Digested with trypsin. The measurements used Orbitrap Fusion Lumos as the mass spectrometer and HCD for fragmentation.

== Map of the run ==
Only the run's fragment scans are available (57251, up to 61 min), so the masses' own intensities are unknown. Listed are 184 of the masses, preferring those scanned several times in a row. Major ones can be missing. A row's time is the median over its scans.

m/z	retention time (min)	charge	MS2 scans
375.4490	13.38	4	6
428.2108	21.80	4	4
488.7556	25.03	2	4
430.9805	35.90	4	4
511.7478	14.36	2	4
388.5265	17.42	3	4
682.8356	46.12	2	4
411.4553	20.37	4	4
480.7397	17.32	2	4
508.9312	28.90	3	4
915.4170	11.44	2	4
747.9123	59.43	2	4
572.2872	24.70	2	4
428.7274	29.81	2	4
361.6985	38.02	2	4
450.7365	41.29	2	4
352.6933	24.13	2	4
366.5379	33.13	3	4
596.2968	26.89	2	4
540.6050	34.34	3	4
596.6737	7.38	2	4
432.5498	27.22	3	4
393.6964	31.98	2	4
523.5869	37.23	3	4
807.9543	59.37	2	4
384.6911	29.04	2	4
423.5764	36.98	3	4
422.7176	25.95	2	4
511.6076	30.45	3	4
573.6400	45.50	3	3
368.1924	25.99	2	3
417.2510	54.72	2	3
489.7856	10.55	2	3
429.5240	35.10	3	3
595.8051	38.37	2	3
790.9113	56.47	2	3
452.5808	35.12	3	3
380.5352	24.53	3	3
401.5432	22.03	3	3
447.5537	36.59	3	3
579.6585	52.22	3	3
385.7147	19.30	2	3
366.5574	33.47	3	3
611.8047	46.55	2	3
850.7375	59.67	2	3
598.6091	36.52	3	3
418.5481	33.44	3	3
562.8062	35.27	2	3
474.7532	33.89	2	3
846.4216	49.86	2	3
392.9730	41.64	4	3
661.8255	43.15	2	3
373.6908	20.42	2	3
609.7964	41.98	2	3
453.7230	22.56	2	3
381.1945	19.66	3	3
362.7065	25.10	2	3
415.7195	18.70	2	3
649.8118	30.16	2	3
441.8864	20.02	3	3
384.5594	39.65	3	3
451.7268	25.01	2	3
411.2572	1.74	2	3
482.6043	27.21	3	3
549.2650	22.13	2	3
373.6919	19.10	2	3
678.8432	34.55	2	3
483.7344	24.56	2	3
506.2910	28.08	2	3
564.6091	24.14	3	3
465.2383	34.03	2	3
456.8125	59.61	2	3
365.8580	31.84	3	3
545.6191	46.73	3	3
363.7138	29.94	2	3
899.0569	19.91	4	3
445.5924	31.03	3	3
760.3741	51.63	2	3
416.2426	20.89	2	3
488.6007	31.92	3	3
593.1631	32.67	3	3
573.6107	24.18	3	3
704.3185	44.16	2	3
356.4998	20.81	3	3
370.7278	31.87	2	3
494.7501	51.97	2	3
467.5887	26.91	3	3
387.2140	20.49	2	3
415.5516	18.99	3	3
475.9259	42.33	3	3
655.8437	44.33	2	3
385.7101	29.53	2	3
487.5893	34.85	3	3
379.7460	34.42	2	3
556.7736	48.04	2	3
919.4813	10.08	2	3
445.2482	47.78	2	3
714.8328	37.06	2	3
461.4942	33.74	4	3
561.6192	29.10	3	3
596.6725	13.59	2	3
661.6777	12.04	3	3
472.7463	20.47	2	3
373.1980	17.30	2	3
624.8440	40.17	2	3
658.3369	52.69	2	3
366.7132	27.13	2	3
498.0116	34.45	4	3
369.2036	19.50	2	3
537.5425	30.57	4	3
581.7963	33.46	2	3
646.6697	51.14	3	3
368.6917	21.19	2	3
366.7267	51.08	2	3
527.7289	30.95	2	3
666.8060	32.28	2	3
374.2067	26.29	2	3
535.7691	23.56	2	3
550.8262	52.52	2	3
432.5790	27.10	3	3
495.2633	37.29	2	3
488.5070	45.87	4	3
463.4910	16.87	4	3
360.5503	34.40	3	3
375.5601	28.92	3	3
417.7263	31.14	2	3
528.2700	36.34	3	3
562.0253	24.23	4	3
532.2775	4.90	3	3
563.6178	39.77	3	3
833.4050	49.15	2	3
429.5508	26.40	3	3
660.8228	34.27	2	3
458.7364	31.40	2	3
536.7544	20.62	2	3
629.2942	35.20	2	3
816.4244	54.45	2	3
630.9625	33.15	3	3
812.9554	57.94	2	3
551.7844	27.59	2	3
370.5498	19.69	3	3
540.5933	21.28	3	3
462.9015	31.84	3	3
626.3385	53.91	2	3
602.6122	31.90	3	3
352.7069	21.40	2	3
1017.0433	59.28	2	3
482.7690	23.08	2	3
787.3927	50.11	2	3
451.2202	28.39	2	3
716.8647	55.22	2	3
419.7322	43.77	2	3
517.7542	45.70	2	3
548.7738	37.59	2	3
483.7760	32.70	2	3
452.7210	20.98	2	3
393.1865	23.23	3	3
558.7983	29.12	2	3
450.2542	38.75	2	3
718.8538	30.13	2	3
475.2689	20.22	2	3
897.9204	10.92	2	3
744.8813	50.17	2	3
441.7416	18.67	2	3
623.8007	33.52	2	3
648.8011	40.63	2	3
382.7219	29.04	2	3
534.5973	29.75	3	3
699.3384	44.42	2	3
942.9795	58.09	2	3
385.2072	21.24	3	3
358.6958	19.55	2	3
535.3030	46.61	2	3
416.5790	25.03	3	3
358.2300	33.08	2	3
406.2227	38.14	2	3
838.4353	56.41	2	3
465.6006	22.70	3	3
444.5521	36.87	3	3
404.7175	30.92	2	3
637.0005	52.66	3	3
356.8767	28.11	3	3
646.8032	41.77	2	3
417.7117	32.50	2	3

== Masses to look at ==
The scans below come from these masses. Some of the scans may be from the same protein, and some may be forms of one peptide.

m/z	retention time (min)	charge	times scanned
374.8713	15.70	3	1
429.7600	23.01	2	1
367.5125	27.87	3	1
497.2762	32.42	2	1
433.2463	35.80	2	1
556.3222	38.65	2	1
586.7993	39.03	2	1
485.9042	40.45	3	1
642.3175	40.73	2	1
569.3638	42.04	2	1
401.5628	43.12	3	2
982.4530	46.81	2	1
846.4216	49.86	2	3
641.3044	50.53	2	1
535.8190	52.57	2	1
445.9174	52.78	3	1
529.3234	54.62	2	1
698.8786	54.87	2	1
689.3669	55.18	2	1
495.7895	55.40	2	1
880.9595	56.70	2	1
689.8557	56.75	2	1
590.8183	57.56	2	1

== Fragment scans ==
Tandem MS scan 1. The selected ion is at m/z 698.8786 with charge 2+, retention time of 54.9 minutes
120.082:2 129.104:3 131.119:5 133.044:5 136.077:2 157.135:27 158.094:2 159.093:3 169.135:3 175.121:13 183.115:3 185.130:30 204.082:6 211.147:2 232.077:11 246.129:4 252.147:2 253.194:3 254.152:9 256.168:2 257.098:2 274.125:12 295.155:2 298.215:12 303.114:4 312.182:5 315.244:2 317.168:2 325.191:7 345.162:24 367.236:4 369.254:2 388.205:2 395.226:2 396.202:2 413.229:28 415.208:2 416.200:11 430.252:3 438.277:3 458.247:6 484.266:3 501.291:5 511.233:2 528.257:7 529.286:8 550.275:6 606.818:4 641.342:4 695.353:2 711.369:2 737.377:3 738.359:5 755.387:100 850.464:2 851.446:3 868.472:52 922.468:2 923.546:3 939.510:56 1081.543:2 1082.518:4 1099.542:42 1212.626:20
Peak labels:
m/z 175.121: y1
m/z 312.182: y2
m/z 413.229: y3
m/z 528.257: y4
m/z 641.342: y5
m/z 755.387: y7
m/z 868.472: y8
m/z 939.510: y9
m/z 1099.542: y10
m/z 550.275: y10^2
m/z 1212.626: y11
m/z 606.818: y11^2
m/z 185.130: b2
m/z 298.215: b3
m/z 458.247: b4
m/z 529.286: b5
m/z 158.094: y1-NH3
m/z 295.155: y2-NH3
m/z 396.202: y3-NH3
m/z 511.233: y4-NH3
m/z 737.377: y7-H2O
m/z 738.359: y7-NH3
m/z 850.464: y8-H2O
m/z 851.446: y8-NH3
m/z 1082.518: y10-NH3
m/z 157.135: a2
m/z 430.252: a4
m/z 501.291: a5
m/z 204.082: int. C[+57.0215]A-CO
m/z 232.077: int. C[+57.0215]A
m/z 246.129: int. LC[+57.0215]-CO
m/z 274.125: int. LC[+57.0215]
m/z 345.162: int. LC[+57.0215]A
m/z 133.044: immonium C(cam)
Peptide: AILC[+57.0215]AIGGLDTHR
Certainty: 0.99
Not ruled out: nothing close

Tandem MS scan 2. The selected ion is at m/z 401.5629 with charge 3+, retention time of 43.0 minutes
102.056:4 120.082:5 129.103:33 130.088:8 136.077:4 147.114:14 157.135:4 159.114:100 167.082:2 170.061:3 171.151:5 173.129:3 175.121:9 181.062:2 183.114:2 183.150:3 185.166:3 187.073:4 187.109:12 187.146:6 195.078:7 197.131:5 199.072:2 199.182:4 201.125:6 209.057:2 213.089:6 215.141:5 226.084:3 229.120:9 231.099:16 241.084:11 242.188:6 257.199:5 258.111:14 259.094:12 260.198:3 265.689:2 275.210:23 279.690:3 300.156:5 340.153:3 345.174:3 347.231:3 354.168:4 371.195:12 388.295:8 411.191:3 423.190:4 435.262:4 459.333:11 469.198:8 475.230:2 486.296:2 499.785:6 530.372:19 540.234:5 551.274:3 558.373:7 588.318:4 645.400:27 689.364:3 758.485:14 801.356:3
Peak labels:
m/z 147.114: y1
m/z 275.210: y2
m/z 388.295: y3
m/z 459.333: y4
m/z 530.372: y5
m/z 265.689: y5^2
m/z 645.400: y6
m/z 758.485: y7
m/z 187.109: b2
m/z 129.103: y1-H2O
m/z 130.088: y1-NH3
m/z 257.199: y2-H2O
m/z 435.262: y8-H2O^2
m/z 499.785: y9-H2O^2
m/z 159.114: a2
m/z 187.073: int. N[+0.9840]A
m/z 201.125: int. VE-CO
m/z 229.120: int. VE
m/z 231.099: int. EE-CO
m/z 241.084: int. EE-H2O
m/z 242.188: int. IK
m/z 258.111: int. N[+0.9840]AA
m/z 259.094: int. EE
m/z 300.156: int. LN[+0.9840]A
m/z 371.195: int. LN[+0.9840]AA
m/z 102.056: immonium E
Peptide: SVEELN[+0.9840]AAIKK
Certainty: 0.99
Not ruled out: nothing close

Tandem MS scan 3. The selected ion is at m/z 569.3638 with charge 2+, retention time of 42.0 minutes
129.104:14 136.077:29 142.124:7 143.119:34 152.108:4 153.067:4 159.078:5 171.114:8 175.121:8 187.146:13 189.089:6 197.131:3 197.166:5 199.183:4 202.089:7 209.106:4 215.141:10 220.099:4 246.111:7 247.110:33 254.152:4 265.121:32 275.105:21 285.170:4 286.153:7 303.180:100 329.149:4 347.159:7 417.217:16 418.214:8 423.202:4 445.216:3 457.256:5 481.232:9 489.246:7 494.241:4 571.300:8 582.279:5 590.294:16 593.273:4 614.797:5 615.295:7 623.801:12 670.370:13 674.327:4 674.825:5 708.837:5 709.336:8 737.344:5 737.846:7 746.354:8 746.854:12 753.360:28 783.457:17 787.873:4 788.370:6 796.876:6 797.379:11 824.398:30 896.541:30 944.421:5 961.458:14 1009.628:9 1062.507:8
Peak labels:
m/z 175.121: y1
m/z 457.256: y4
m/z 571.300: y5
m/z 286.153: y5^2
m/z 670.370: y6
m/z 783.457: y7
m/z 896.541: y8
m/z 1009.628: y9
Peptide: KIILVNPANR
Certainty: 0.90
Not ruled out: nothing close

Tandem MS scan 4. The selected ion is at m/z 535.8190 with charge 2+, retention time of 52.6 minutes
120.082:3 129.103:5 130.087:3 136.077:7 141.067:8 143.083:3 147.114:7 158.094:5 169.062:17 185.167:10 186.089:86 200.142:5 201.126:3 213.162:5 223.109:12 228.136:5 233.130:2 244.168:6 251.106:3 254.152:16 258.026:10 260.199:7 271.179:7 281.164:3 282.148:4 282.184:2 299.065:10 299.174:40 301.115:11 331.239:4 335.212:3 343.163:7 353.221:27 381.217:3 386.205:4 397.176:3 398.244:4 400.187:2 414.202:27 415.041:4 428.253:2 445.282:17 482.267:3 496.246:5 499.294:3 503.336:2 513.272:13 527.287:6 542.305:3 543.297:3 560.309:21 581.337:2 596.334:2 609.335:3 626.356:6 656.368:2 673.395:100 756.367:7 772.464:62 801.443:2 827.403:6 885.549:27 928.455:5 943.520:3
Peak labels:
m/z 147.114: y1
m/z 260.199: y2
m/z 331.239: y3
m/z 445.282: y4
m/z 560.309: y5
m/z 673.395: y6
m/z 772.464: y7
m/z 885.549: y8
m/z 186.089: b2
m/z 299.174: b3
m/z 398.244: b4
m/z 626.356: b6
m/z 129.103: y1-H2O
m/z 130.087: y1-NH3
m/z 428.253: y4-NH3
m/z 656.368: y6-NH3
m/z 169.062: b2-NH3
m/z 281.164: b3-H2O
m/z 282.148: b3-NH3
m/z 381.217: b4-NH3
m/z 609.335: b6-NH3
m/z 158.094: a2
m/z 271.179: a3
m/z 185.167: int. LV-CO
m/z 200.142: int. NL-CO
m/z 213.162: int. LV
m/z 228.136: int. NL
m/z 301.115: int. DNA
m/z 343.163: int. IDN
m/z 414.202: int. IDNA
Peptide: ANLVIDNAIK
Certainty: 0.99
Not ruled out: nothing close

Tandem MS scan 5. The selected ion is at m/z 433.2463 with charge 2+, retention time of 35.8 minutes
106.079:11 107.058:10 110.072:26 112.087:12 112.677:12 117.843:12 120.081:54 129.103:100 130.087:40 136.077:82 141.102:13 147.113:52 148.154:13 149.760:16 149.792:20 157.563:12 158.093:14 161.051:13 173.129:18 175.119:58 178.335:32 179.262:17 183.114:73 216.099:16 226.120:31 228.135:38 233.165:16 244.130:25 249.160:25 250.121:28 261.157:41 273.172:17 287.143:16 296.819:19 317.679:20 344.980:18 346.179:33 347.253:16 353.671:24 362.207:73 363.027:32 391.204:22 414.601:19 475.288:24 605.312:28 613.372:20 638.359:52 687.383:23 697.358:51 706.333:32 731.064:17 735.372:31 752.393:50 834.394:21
Peak labels:
m/z 147.113: y1
m/z 261.157: y2
m/z 362.207: y3
m/z 475.288: y4
m/z 638.359: y5
m/z 752.393: y6
m/z 228.135: b2
m/z 391.204: b3
m/z 129.103: y1-H2O
m/z 130.087: y1-NH3
m/z 244.130: y2-NH3
m/z 735.372: y6-NH3
m/z 136.077: immonium Y
Peptide: LNYLTNK
Certainty: 0.99
Not ruled out: nothing close

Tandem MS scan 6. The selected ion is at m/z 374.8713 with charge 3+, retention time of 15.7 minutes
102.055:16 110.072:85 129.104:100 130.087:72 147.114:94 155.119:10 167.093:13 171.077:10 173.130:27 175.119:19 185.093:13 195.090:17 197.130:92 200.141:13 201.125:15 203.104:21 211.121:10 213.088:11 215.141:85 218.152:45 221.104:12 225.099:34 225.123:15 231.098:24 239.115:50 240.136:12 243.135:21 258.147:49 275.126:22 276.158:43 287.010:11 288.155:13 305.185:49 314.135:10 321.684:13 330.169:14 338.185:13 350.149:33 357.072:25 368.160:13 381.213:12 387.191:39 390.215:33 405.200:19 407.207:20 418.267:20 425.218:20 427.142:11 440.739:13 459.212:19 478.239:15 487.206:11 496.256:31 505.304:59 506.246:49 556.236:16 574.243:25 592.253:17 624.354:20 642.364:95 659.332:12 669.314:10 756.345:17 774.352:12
Peak labels:
m/z 147.114: y1
m/z 218.152: y2
m/z 305.185: y3
m/z 418.267: y4
m/z 505.304: y5
m/z 642.364: y6
m/z 321.684: y6^2
m/z 390.215: y7^2
m/z 440.739: y8^2
m/z 243.135: b2
m/z 129.104: y1-H2O
m/z 130.087: y1-NH3
m/z 200.141: y2-H2O
m/z 201.125: y2-NH3
m/z 288.155: y3-NH3
m/z 624.354: y6-H2O
m/z 381.213: y7-H2O^2
m/z 496.256: y9-H2O^2
m/z 225.123: b2-H2O
m/z 215.141: a2
m/z 203.104: int. ET-CO
m/z 211.121: int. TH-CO
m/z 213.088: int. ET-H2O
m/z 221.104: int. TH-H2O
m/z 225.099: int. HS
m/z 231.098: int. ET
m/z 239.115: int. TH
m/z 275.126: int. HH
m/z 338.185: int. HSI
m/z 350.149: int. ETH-H2O
m/z 368.160: int. ETH
m/z 425.218: int. HSIS
m/z 102.055: immonium E
m/z 110.072: immonium H
Peptide: LETHHSISAK
Certainty: 0.99
Not ruled out: nothing close

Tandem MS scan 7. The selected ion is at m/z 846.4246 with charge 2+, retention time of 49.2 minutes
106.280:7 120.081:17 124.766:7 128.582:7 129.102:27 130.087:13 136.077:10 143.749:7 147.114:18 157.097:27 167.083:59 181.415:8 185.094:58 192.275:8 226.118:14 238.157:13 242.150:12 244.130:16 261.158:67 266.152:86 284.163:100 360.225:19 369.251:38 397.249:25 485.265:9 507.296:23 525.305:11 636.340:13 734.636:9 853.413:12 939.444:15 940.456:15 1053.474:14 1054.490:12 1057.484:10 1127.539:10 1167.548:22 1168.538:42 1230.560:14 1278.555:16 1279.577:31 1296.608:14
Peak labels:
m/z 147.114: y1
m/z 261.158: y2
m/z 360.225: y3
m/z 507.296: y4
m/z 636.340: y5
m/z 939.444: y8
m/z 1167.548: y10
m/z 185.094: b2
m/z 284.163: b3
m/z 397.249: b4
m/z 525.305: b5
m/z 129.102: y1-H2O
m/z 130.087: y1-NH3
m/z 244.130: y2-NH3
m/z 1278.555: y11-NH3
m/z 167.083: b2-H2O
m/z 266.152: b3-H2O
m/z 1168.538: b11-NH3
m/z 157.097: a2
m/z 369.251: a4
m/z 242.150: int. IQ
m/z 120.081: immonium F
m/z 940.456: y8 isotope
Peptide: PSVIQNNSTDEFVNK
Certainty: 0.99
Not ruled out: nothing close

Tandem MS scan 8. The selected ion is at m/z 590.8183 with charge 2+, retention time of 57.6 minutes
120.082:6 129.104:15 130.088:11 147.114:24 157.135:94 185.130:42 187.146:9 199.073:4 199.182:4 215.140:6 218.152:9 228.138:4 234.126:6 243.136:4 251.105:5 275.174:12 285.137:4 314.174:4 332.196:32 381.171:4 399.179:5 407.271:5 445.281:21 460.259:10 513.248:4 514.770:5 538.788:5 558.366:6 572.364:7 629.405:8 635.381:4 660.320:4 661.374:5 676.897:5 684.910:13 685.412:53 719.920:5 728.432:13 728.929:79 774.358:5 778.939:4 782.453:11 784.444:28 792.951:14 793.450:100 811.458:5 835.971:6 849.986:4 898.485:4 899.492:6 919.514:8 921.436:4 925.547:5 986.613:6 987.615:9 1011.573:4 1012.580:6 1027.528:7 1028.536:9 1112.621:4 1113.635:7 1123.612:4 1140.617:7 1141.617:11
Peak labels:
m/z 147.114: y1
m/z 407.271: y3
m/z 635.381: y5
m/z 782.453: y6
m/z 919.514: y7
m/z 460.259: y7^2
m/z 399.179: b3
m/z 774.358: b6
m/z 921.436: b7
m/z 129.104: y1-H2O
m/z 130.088: y1-NH3
m/z 381.171: b3-H2O
m/z 234.126: a2
m/z 120.082: immonium F
Peptide: NFHFIDFLK
Certainty: 0.90
Not ruled out: nothing close

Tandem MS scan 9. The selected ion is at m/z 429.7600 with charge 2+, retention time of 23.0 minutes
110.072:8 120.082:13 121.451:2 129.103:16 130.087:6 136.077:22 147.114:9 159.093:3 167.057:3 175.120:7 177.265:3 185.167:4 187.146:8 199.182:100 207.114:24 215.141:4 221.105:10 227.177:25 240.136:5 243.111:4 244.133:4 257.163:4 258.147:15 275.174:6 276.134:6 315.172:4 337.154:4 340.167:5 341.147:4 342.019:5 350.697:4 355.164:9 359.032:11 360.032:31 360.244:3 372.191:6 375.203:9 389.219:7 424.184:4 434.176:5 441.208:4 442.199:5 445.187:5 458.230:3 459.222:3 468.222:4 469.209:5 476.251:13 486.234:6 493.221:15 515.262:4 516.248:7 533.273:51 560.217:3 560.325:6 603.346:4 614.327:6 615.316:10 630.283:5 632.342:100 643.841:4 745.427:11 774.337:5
Peak labels:
m/z 147.114: y1
m/z 275.174: y2
m/z 389.219: y3
m/z 476.251: y4
m/z 533.273: y5
m/z 632.342: y6
m/z 745.427: y7
m/z 227.177: b2
m/z 129.103: y1-H2O
m/z 130.087: y1-NH3
m/z 257.163: y2-H2O
m/z 258.147: y2-NH3
m/z 372.191: y3-NH3
m/z 459.222: y4-NH3
m/z 515.262: y5-H2O
m/z 516.248: y5-NH3
m/z 614.327: y6-H2O
m/z 615.316: y6-NH3
m/z 199.182: a2
m/z 243.111: int. NQ
m/z 244.133: int. VGS
Peptide: LIVGSNQK
Certainty: 0.99
Not ruled out: nothing close

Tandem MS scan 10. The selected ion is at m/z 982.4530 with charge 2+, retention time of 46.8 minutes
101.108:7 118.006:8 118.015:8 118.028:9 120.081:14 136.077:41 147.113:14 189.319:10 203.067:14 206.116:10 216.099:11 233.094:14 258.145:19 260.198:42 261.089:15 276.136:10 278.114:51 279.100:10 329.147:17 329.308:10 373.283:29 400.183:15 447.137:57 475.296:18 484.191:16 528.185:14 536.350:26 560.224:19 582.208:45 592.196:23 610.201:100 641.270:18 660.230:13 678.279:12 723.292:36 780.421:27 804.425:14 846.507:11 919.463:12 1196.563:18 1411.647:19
Peak labels:
m/z 147.113: y1
m/z 475.296: y4
m/z 804.425: y7
m/z 919.463: y8
m/z 1196.563: y10
m/z 1411.647: y12
m/z 278.114: b2
m/z 258.145: y2-NH3
m/z 261.089: b2-NH3
m/z 101.108: immonium K
m/z 120.081: immonium F
m/z 136.077: immonium Y
Peptide: YNFQSQNYDNNTSIQK
Certainty: 0.90
Not ruled out: nothing close

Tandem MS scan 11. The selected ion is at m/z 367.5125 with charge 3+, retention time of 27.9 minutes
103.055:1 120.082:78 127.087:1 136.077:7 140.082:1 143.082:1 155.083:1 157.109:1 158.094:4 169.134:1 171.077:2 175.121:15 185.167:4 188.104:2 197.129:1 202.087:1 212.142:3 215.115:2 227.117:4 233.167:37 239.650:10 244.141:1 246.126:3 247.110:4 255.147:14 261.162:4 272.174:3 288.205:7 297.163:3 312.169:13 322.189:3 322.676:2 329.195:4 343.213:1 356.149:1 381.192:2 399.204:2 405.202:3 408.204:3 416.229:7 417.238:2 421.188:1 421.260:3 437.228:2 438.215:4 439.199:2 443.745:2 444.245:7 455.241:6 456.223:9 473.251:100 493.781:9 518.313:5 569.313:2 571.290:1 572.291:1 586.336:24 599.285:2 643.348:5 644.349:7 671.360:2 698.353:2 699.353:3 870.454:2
Peak labels:
m/z 175.121: y1
m/z 239.650: y3^2
m/z 297.163: y4^2
m/z 405.202: y6^2
m/z 157.109: y1-H2O
m/z 158.094: y1-NH3
m/z 120.082: immonium F
m/z 136.077: immonium Y
Peptide: QYTDDFRR
Certainty: 0.85
Not ruled out: nothing close

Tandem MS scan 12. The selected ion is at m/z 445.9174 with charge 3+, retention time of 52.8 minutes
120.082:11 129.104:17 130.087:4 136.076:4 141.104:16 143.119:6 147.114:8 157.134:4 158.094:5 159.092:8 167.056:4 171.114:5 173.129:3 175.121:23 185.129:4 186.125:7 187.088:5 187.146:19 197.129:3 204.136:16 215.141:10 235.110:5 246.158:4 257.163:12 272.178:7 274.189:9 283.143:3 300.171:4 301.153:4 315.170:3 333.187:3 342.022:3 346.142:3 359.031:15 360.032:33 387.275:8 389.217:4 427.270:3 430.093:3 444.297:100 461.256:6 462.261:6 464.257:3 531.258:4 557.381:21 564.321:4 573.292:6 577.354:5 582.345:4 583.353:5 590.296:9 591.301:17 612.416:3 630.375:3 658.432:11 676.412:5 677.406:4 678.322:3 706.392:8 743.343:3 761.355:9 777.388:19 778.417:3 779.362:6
Peak labels:
m/z 175.121: y1
m/z 274.189: y2
m/z 387.275: y3
m/z 444.297: y4
m/z 557.381: y5
m/z 658.432: y6
m/z 186.125: b2
m/z 301.153: b3
m/z 779.362: b7
m/z 158.094: y1-NH3
m/z 257.163: y2-NH3
m/z 427.270: y4-NH3
m/z 283.143: b3-H2O
m/z 531.258: b5-H2O
m/z 761.355: b7-H2O
m/z 143.119: int. IG-CO
m/z 171.114: int. IG
m/z 187.146: int. TI-CO
m/z 197.129: int. TI-H2O
m/z 215.141: int. TI
m/z 120.082: immonium F
Peptide: GKN[+0.9840]FTETIGIVR
Certainty: 0.95
Not ruled out: nothing close

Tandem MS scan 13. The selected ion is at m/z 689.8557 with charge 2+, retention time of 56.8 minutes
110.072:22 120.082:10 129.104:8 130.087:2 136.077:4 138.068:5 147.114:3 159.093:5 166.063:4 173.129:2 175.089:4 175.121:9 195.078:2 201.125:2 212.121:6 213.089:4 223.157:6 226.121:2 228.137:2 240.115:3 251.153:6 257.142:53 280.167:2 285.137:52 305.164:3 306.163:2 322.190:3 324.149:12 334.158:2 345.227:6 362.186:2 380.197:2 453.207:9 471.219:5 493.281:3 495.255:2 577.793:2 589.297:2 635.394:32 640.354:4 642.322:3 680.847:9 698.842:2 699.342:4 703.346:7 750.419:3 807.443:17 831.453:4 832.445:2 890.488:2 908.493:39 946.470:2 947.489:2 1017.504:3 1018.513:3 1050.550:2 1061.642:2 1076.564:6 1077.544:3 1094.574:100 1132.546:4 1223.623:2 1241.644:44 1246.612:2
Peak labels:
m/z 175.121: y1
m/z 322.190: y2
m/z 635.394: y5
m/z 750.419: y6
m/z 807.443: y7
m/z 908.493: y8
m/z 1094.574: y9
m/z 1241.644: y10
m/z 285.137: b2
m/z 471.219: b3
m/z 305.164: y2-NH3
m/z 890.488: y8-H2O
m/z 1076.564: y9-H2O
m/z 1077.544: y9-NH3
m/z 1223.623: y10-H2O
m/z 453.207: b3-H2O
m/z 257.142: a2
m/z 680.847: prec-H2O^2
m/z 173.129: int. SL-CO
m/z 201.125: int. SL
m/z 306.163: int. FW-CO
m/z 334.158: int. FW
m/z 110.072: immonium H
m/z 120.082: immonium F
m/z 159.093: immonium W
Peptide: HFWTGDSLIFR
Certainty: 0.99
Not ruled out: nothing close

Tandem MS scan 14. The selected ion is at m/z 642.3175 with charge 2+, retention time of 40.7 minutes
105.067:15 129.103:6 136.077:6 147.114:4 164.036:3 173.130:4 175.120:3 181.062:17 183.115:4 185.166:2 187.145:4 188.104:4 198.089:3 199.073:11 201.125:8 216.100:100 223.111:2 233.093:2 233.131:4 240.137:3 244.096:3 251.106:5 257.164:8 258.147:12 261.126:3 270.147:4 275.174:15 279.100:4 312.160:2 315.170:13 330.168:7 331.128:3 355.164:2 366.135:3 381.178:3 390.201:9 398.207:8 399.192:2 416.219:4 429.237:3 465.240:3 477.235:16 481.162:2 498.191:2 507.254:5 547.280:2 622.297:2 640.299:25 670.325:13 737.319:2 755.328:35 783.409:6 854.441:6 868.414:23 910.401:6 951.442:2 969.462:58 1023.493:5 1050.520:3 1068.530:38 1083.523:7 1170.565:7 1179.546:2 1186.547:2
Peak labels:
m/z 147.114: y1
m/z 275.174: y2
m/z 390.201: y3
m/z 477.235: y4
m/z 640.299: y5
m/z 755.328: y6
m/z 868.414: y7
m/z 969.462: y8
m/z 1068.530: y9
m/z 216.100: b2
m/z 315.170: b3
m/z 416.219: b4
m/z 129.103: y1-H2O
m/z 257.164: y2-H2O
m/z 258.147: y2-NH3
m/z 737.319: y6-H2O
m/z 1050.520: y9-H2O
m/z 198.089: b2-H2O
m/z 199.073: b2-NH3
m/z 398.207: b4-H2O
m/z 399.192: b4-NH3
m/z 188.104: a2
m/z 173.130: int. VT-CO
m/z 183.115: int. VT-H2O
m/z 201.125: int. VT
m/z 223.111: int. YS-CO
m/z 233.093: int. YS-H2O
m/z 244.096: int. DQ
m/z 251.106: int. YS
m/z 279.100: int. DY
m/z 312.160: int. TID-H2O
m/z 330.168: int. TID
m/z 331.128: int. SDQ
m/z 366.135: int. DYS
m/z 429.237: int. VTID
m/z 481.162: int. DYSD
m/z 136.077: immonium Y
Peptide: SQVTIDYSDQK
Certainty: 0.99
Not ruled out: nothing close

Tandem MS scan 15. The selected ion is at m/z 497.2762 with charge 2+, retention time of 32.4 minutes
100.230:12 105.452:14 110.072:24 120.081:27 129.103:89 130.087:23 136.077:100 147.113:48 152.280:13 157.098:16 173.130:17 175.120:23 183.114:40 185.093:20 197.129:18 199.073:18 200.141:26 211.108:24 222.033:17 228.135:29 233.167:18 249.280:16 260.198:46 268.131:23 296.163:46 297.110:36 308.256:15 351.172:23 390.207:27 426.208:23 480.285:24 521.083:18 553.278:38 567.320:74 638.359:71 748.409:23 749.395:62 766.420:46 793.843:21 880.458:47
Peak labels:
m/z 147.113: y1
m/z 260.198: y2
m/z 480.285: y4
m/z 567.320: y5
m/z 638.359: y6
m/z 766.420: y7
m/z 880.458: y8
m/z 228.135: b2
m/z 129.103: y1-H2O
m/z 130.087: y1-NH3
m/z 748.409: y7-H2O
m/z 749.395: y7-NH3
m/z 211.108: b2-NH3
m/z 553.278: b6-H2O
m/z 200.141: a2
m/z 136.077: immonium Y
Peptide: LNQASGYIK
Certainty: 0.99
Not ruled out: nothing close

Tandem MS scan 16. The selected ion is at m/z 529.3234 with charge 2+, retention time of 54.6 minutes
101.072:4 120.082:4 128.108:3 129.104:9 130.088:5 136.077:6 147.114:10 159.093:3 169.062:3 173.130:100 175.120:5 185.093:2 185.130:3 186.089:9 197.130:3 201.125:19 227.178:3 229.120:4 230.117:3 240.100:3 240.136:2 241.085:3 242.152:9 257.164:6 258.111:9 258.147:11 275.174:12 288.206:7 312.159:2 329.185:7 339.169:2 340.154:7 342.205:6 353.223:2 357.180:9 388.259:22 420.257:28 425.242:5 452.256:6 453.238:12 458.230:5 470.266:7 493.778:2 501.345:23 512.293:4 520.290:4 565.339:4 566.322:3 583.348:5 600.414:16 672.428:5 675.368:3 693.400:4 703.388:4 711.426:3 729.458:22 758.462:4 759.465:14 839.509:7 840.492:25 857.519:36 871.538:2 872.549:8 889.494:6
Peak labels:
m/z 147.114: y1
m/z 275.174: y2
m/z 388.259: y3
m/z 501.345: y4
m/z 600.414: y5
m/z 729.458: y6
m/z 857.519: y7
m/z 201.125: b2
m/z 329.185: b3
m/z 458.230: b4
m/z 129.104: y1-H2O
m/z 130.088: y1-NH3
m/z 257.164: y2-H2O
m/z 258.147: y2-NH3
m/z 839.509: y7-H2O
m/z 840.492: y7-NH3
m/z 420.257: y7-H2O^2
m/z 312.159: b3-NH3
m/z 173.130: a2
m/z 227.178: int. LL
m/z 229.120: int. EV
m/z 230.117: int. QE-CO
m/z 240.100: int. QE-H2O
m/z 242.152: int. IQ
m/z 258.111: int. QE
m/z 339.169: int. QEV-H2O
m/z 342.205: int. EVL
m/z 357.180: int. QEV
m/z 470.266: int. IQEV
m/z 101.072: immonium Q
Peptide: SIQEVLLQK
Certainty: 0.99
Not ruled out: nothing close

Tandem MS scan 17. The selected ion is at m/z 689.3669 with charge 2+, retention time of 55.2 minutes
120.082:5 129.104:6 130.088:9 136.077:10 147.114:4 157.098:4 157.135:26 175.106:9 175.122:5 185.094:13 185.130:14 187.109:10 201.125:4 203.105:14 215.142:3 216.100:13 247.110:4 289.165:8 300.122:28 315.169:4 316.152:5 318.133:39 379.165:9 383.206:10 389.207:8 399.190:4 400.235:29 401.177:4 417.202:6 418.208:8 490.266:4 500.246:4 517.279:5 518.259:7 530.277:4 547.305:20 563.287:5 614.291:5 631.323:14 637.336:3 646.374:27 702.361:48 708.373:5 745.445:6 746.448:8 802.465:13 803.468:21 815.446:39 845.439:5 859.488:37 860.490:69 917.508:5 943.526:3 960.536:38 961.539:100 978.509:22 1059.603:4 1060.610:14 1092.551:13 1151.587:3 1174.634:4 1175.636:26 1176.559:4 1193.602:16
Peak labels:
m/z 175.122: y1
m/z 289.165: y2
m/z 418.208: y3
m/z 517.279: y4
m/z 631.323: y5
m/z 702.361: y6
m/z 815.446: y7
m/z 978.509: y8
m/z 1092.551: y9
m/z 1193.602: y10
m/z 185.130: b2
m/z 563.287: b5
m/z 960.536: b9
m/z 500.246: y4-NH3
m/z 614.291: y5-NH3
m/z 157.135: a2
m/z 379.165: int. TNY
m/z 136.077: immonium Y
Peptide: AITNYIANVENR
Certainty: 0.99
Not ruled out: nothing close
Probable co-eluting peptide: TTDVTGGVVFPAGR (2+), giving b2 203.105, b3 318.133, y4 400.235, b4 417.202, y5 547.305, y6 646.374, y7 745.445, y8 802.465, y9 859.488, y11 1059.603, y12 1174.634

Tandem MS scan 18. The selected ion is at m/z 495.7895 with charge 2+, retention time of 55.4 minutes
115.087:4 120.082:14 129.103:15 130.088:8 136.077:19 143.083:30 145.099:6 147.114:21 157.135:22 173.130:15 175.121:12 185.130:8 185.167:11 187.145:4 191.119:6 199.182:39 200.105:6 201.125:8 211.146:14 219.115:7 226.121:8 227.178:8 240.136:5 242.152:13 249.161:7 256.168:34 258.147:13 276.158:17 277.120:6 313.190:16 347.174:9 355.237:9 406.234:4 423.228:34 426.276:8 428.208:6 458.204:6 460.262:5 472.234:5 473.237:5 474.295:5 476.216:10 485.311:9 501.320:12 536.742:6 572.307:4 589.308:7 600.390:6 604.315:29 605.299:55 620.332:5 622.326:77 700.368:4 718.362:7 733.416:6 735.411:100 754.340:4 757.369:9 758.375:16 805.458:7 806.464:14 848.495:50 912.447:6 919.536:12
Peak labels:
m/z 147.114: y1
m/z 276.158: y2
m/z 423.228: y3
m/z 622.326: y5
m/z 735.411: y6
m/z 848.495: y7
m/z 919.536: y8
m/z 143.083: b2
m/z 256.168: b3
m/z 129.103: y1-H2O
m/z 130.088: y1-NH3
m/z 258.147: y2-H2O
m/z 604.315: y5-H2O
m/z 605.299: y5-NH3
m/z 115.087: a2
m/z 157.135: int. AL-CO
m/z 185.130: int. AL
m/z 191.119: int. AF-CO
m/z 199.182: int. LI-CO
m/z 200.105: int. QA
m/z 219.115: int. AF
m/z 227.178: int. LI
m/z 242.152: int. IQ
m/z 277.120: int. FE
m/z 313.190: int. IQA
m/z 347.174: int. QAF
m/z 355.237: int. LIQ
m/z 426.276: int. ALIQ
m/z 460.262: int. IQAF
m/z 476.216: int. QAFE
m/z 120.082: immonium F
Peptide: AALIQAFEK
Certainty: 0.99
Not ruled out: nothing close

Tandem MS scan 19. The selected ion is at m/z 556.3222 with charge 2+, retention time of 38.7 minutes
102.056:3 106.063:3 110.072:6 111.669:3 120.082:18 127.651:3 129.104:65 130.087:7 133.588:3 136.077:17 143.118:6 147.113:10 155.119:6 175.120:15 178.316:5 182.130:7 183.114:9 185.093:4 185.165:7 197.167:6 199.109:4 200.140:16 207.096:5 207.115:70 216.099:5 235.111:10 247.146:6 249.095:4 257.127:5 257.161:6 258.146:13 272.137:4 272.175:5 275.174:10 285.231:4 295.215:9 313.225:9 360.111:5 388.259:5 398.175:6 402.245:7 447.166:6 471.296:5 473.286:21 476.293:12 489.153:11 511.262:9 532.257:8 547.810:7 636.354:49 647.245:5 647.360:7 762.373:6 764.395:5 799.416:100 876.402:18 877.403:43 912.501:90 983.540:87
Peak labels:
m/z 175.120: y1
m/z 402.245: y3
m/z 473.286: y4
m/z 636.354: y5
m/z 799.416: y6
m/z 912.501: y7
m/z 983.540: y8
m/z 200.140: b2
m/z 313.225: b3
m/z 476.293: b4
m/z 272.137: y2-NH3
m/z 182.130: b2-H2O
m/z 183.114: b2-NH3
m/z 295.215: b3-H2O
m/z 285.231: a3
m/z 547.810: prec-NH3^2
m/z 207.115: int. YA-CO
m/z 235.111: int. YA
m/z 398.175: int. YYA
m/z 511.262: int. AIYY
m/z 136.077: immonium Y
Peptide: KAIYYAINR
Certainty: 0.99
Not ruled out: nothing close

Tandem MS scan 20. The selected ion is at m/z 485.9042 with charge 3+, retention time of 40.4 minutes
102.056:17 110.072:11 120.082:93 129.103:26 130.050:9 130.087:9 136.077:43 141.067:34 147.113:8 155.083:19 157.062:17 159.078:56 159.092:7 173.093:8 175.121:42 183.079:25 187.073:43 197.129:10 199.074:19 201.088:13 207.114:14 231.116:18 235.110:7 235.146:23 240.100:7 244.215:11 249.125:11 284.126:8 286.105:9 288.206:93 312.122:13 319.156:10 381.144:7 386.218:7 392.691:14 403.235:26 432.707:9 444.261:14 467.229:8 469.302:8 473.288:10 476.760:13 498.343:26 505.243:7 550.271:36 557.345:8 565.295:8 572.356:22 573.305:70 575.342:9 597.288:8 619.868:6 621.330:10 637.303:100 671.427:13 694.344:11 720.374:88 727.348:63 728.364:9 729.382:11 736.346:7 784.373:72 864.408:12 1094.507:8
Peak labels:
m/z 175.121: y1
m/z 467.229: y3
m/z 727.348: y5
m/z 864.408: y6
m/z 432.707: y6^2
m/z 1094.507: y8
m/z 597.288: y9^2
m/z 235.146: a2
m/z 102.056: immonium E
m/z 110.072: immonium H
m/z 136.077: immonium Y
Peptide: VYVTEHPYYQ[+0.9840]R
Certainty: 0.75
Not ruled out: nothing close

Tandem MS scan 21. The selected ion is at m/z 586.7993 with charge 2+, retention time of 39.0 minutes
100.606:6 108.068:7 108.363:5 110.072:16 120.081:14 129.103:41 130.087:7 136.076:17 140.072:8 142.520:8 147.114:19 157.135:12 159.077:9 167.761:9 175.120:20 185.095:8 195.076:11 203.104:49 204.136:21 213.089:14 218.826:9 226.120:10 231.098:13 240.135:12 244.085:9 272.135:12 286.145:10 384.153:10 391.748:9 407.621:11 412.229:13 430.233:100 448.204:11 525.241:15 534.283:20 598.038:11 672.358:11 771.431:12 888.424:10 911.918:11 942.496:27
Peak labels:
m/z 147.114: y1
m/z 204.136: y2
m/z 430.233: y4
m/z 672.358: y6
m/z 771.431: y7
m/z 942.496: y9
m/z 231.098: b2
m/z 129.103: y1-H2O
m/z 130.087: y1-NH3
m/z 213.089: b2-H2O
m/z 384.153: b4-H2O
m/z 203.104: a2
Peptide: TEGNVQ[+0.9840]IPEGK
Certainty: 0.98
Not ruled out: nothing close

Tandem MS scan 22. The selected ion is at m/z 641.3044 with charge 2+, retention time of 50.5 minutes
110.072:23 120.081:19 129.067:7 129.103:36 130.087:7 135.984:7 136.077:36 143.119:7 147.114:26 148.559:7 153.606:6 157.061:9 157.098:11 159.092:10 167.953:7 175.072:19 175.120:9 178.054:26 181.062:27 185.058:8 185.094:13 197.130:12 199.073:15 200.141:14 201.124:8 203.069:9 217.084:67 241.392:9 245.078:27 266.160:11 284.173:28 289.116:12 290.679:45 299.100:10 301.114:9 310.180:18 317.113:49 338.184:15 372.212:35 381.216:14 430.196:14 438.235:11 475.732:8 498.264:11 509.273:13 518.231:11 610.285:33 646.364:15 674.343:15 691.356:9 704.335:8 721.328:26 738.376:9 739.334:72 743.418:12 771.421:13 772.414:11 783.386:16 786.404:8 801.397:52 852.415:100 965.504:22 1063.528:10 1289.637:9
Peak labels:
m/z 147.114: y1
m/z 310.180: y2
m/z 381.216: y3
m/z 610.285: y5
m/z 739.334: y6
m/z 852.415: y7
m/z 965.504: y8
m/z 203.069: b2
m/z 317.113: b3
m/z 430.196: b4
m/z 129.103: y1-H2O
m/z 130.087: y1-NH3
m/z 721.328: y6-H2O
m/z 185.058: b2-H2O
m/z 299.100: b3-H2O
m/z 175.072: a2
m/z 289.116: a3
m/z 301.114: int. NDA
m/z 136.077: immonium Y
Peptide: N[+0.9840]SNLLENDAYK
Certainty: 0.95
Not ruled out: nothing close

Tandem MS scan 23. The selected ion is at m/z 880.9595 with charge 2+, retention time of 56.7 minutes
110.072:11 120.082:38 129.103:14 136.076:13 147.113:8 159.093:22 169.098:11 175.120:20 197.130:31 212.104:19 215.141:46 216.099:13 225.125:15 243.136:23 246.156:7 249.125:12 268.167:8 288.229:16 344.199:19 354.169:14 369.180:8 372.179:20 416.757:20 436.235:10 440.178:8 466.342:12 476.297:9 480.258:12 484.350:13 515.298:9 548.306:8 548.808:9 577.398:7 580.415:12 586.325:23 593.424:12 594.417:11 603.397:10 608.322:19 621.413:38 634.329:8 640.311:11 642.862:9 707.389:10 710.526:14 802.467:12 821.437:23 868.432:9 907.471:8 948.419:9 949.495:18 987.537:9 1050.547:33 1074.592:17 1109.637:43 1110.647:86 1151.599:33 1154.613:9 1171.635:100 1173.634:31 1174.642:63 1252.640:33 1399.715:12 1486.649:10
Peak labels:
m/z 175.120: y1
m/z 246.156: y2
m/z 480.258: y4
m/z 608.322: y5
m/z 707.389: y6
m/z 821.437: y7
m/z 949.495: y8
m/z 1050.547: y9
m/z 1151.599: y10
m/z 1252.640: y11
m/z 1399.715: y12
m/z 215.141: b2
m/z 197.130: b2-H2O
m/z 344.199: b3-H2O
m/z 120.082: immonium F
m/z 136.076: immonium Y
Peptide: LTFFTTTQNVQAYAR
Certainty: 0.99
Not ruled out: nothing close

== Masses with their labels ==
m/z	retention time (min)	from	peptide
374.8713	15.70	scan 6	LETHHSISAK
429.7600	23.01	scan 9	LIVGSNQK
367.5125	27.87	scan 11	QYTDDFRR
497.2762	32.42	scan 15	LNQASGYIK
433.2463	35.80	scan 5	LNYLTNK
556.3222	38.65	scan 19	KAIYYAINR
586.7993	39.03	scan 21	TEGNVQ[+0.9840]IPEGK
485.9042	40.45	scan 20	VYVTEHPYYQ[+0.9840]R (uncertain)
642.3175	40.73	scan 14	SQVTIDYSDQK
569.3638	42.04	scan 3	KIILVNPANR
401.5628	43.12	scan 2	SVEELN[+0.9840]AAIKK
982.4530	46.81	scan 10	YNFQSQNYDNNTSIQK
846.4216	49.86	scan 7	PSVIQNNSTDEFVNK
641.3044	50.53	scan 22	N[+0.9840]SNLLENDAYK
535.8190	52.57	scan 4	ANLVIDNAIK
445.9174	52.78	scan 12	GKN[+0.9840]FTETIGIVR
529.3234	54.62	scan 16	SIQEVLLQK
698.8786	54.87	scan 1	AILC[+57.0215]AIGGLDTHR
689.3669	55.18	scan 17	AITNYIANVENR
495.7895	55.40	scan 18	AALIQAFEK
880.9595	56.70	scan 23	LTFFTTTQNVQAYAR
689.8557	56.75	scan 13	HFWTGDSLIFR
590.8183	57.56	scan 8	NFHFIDFLK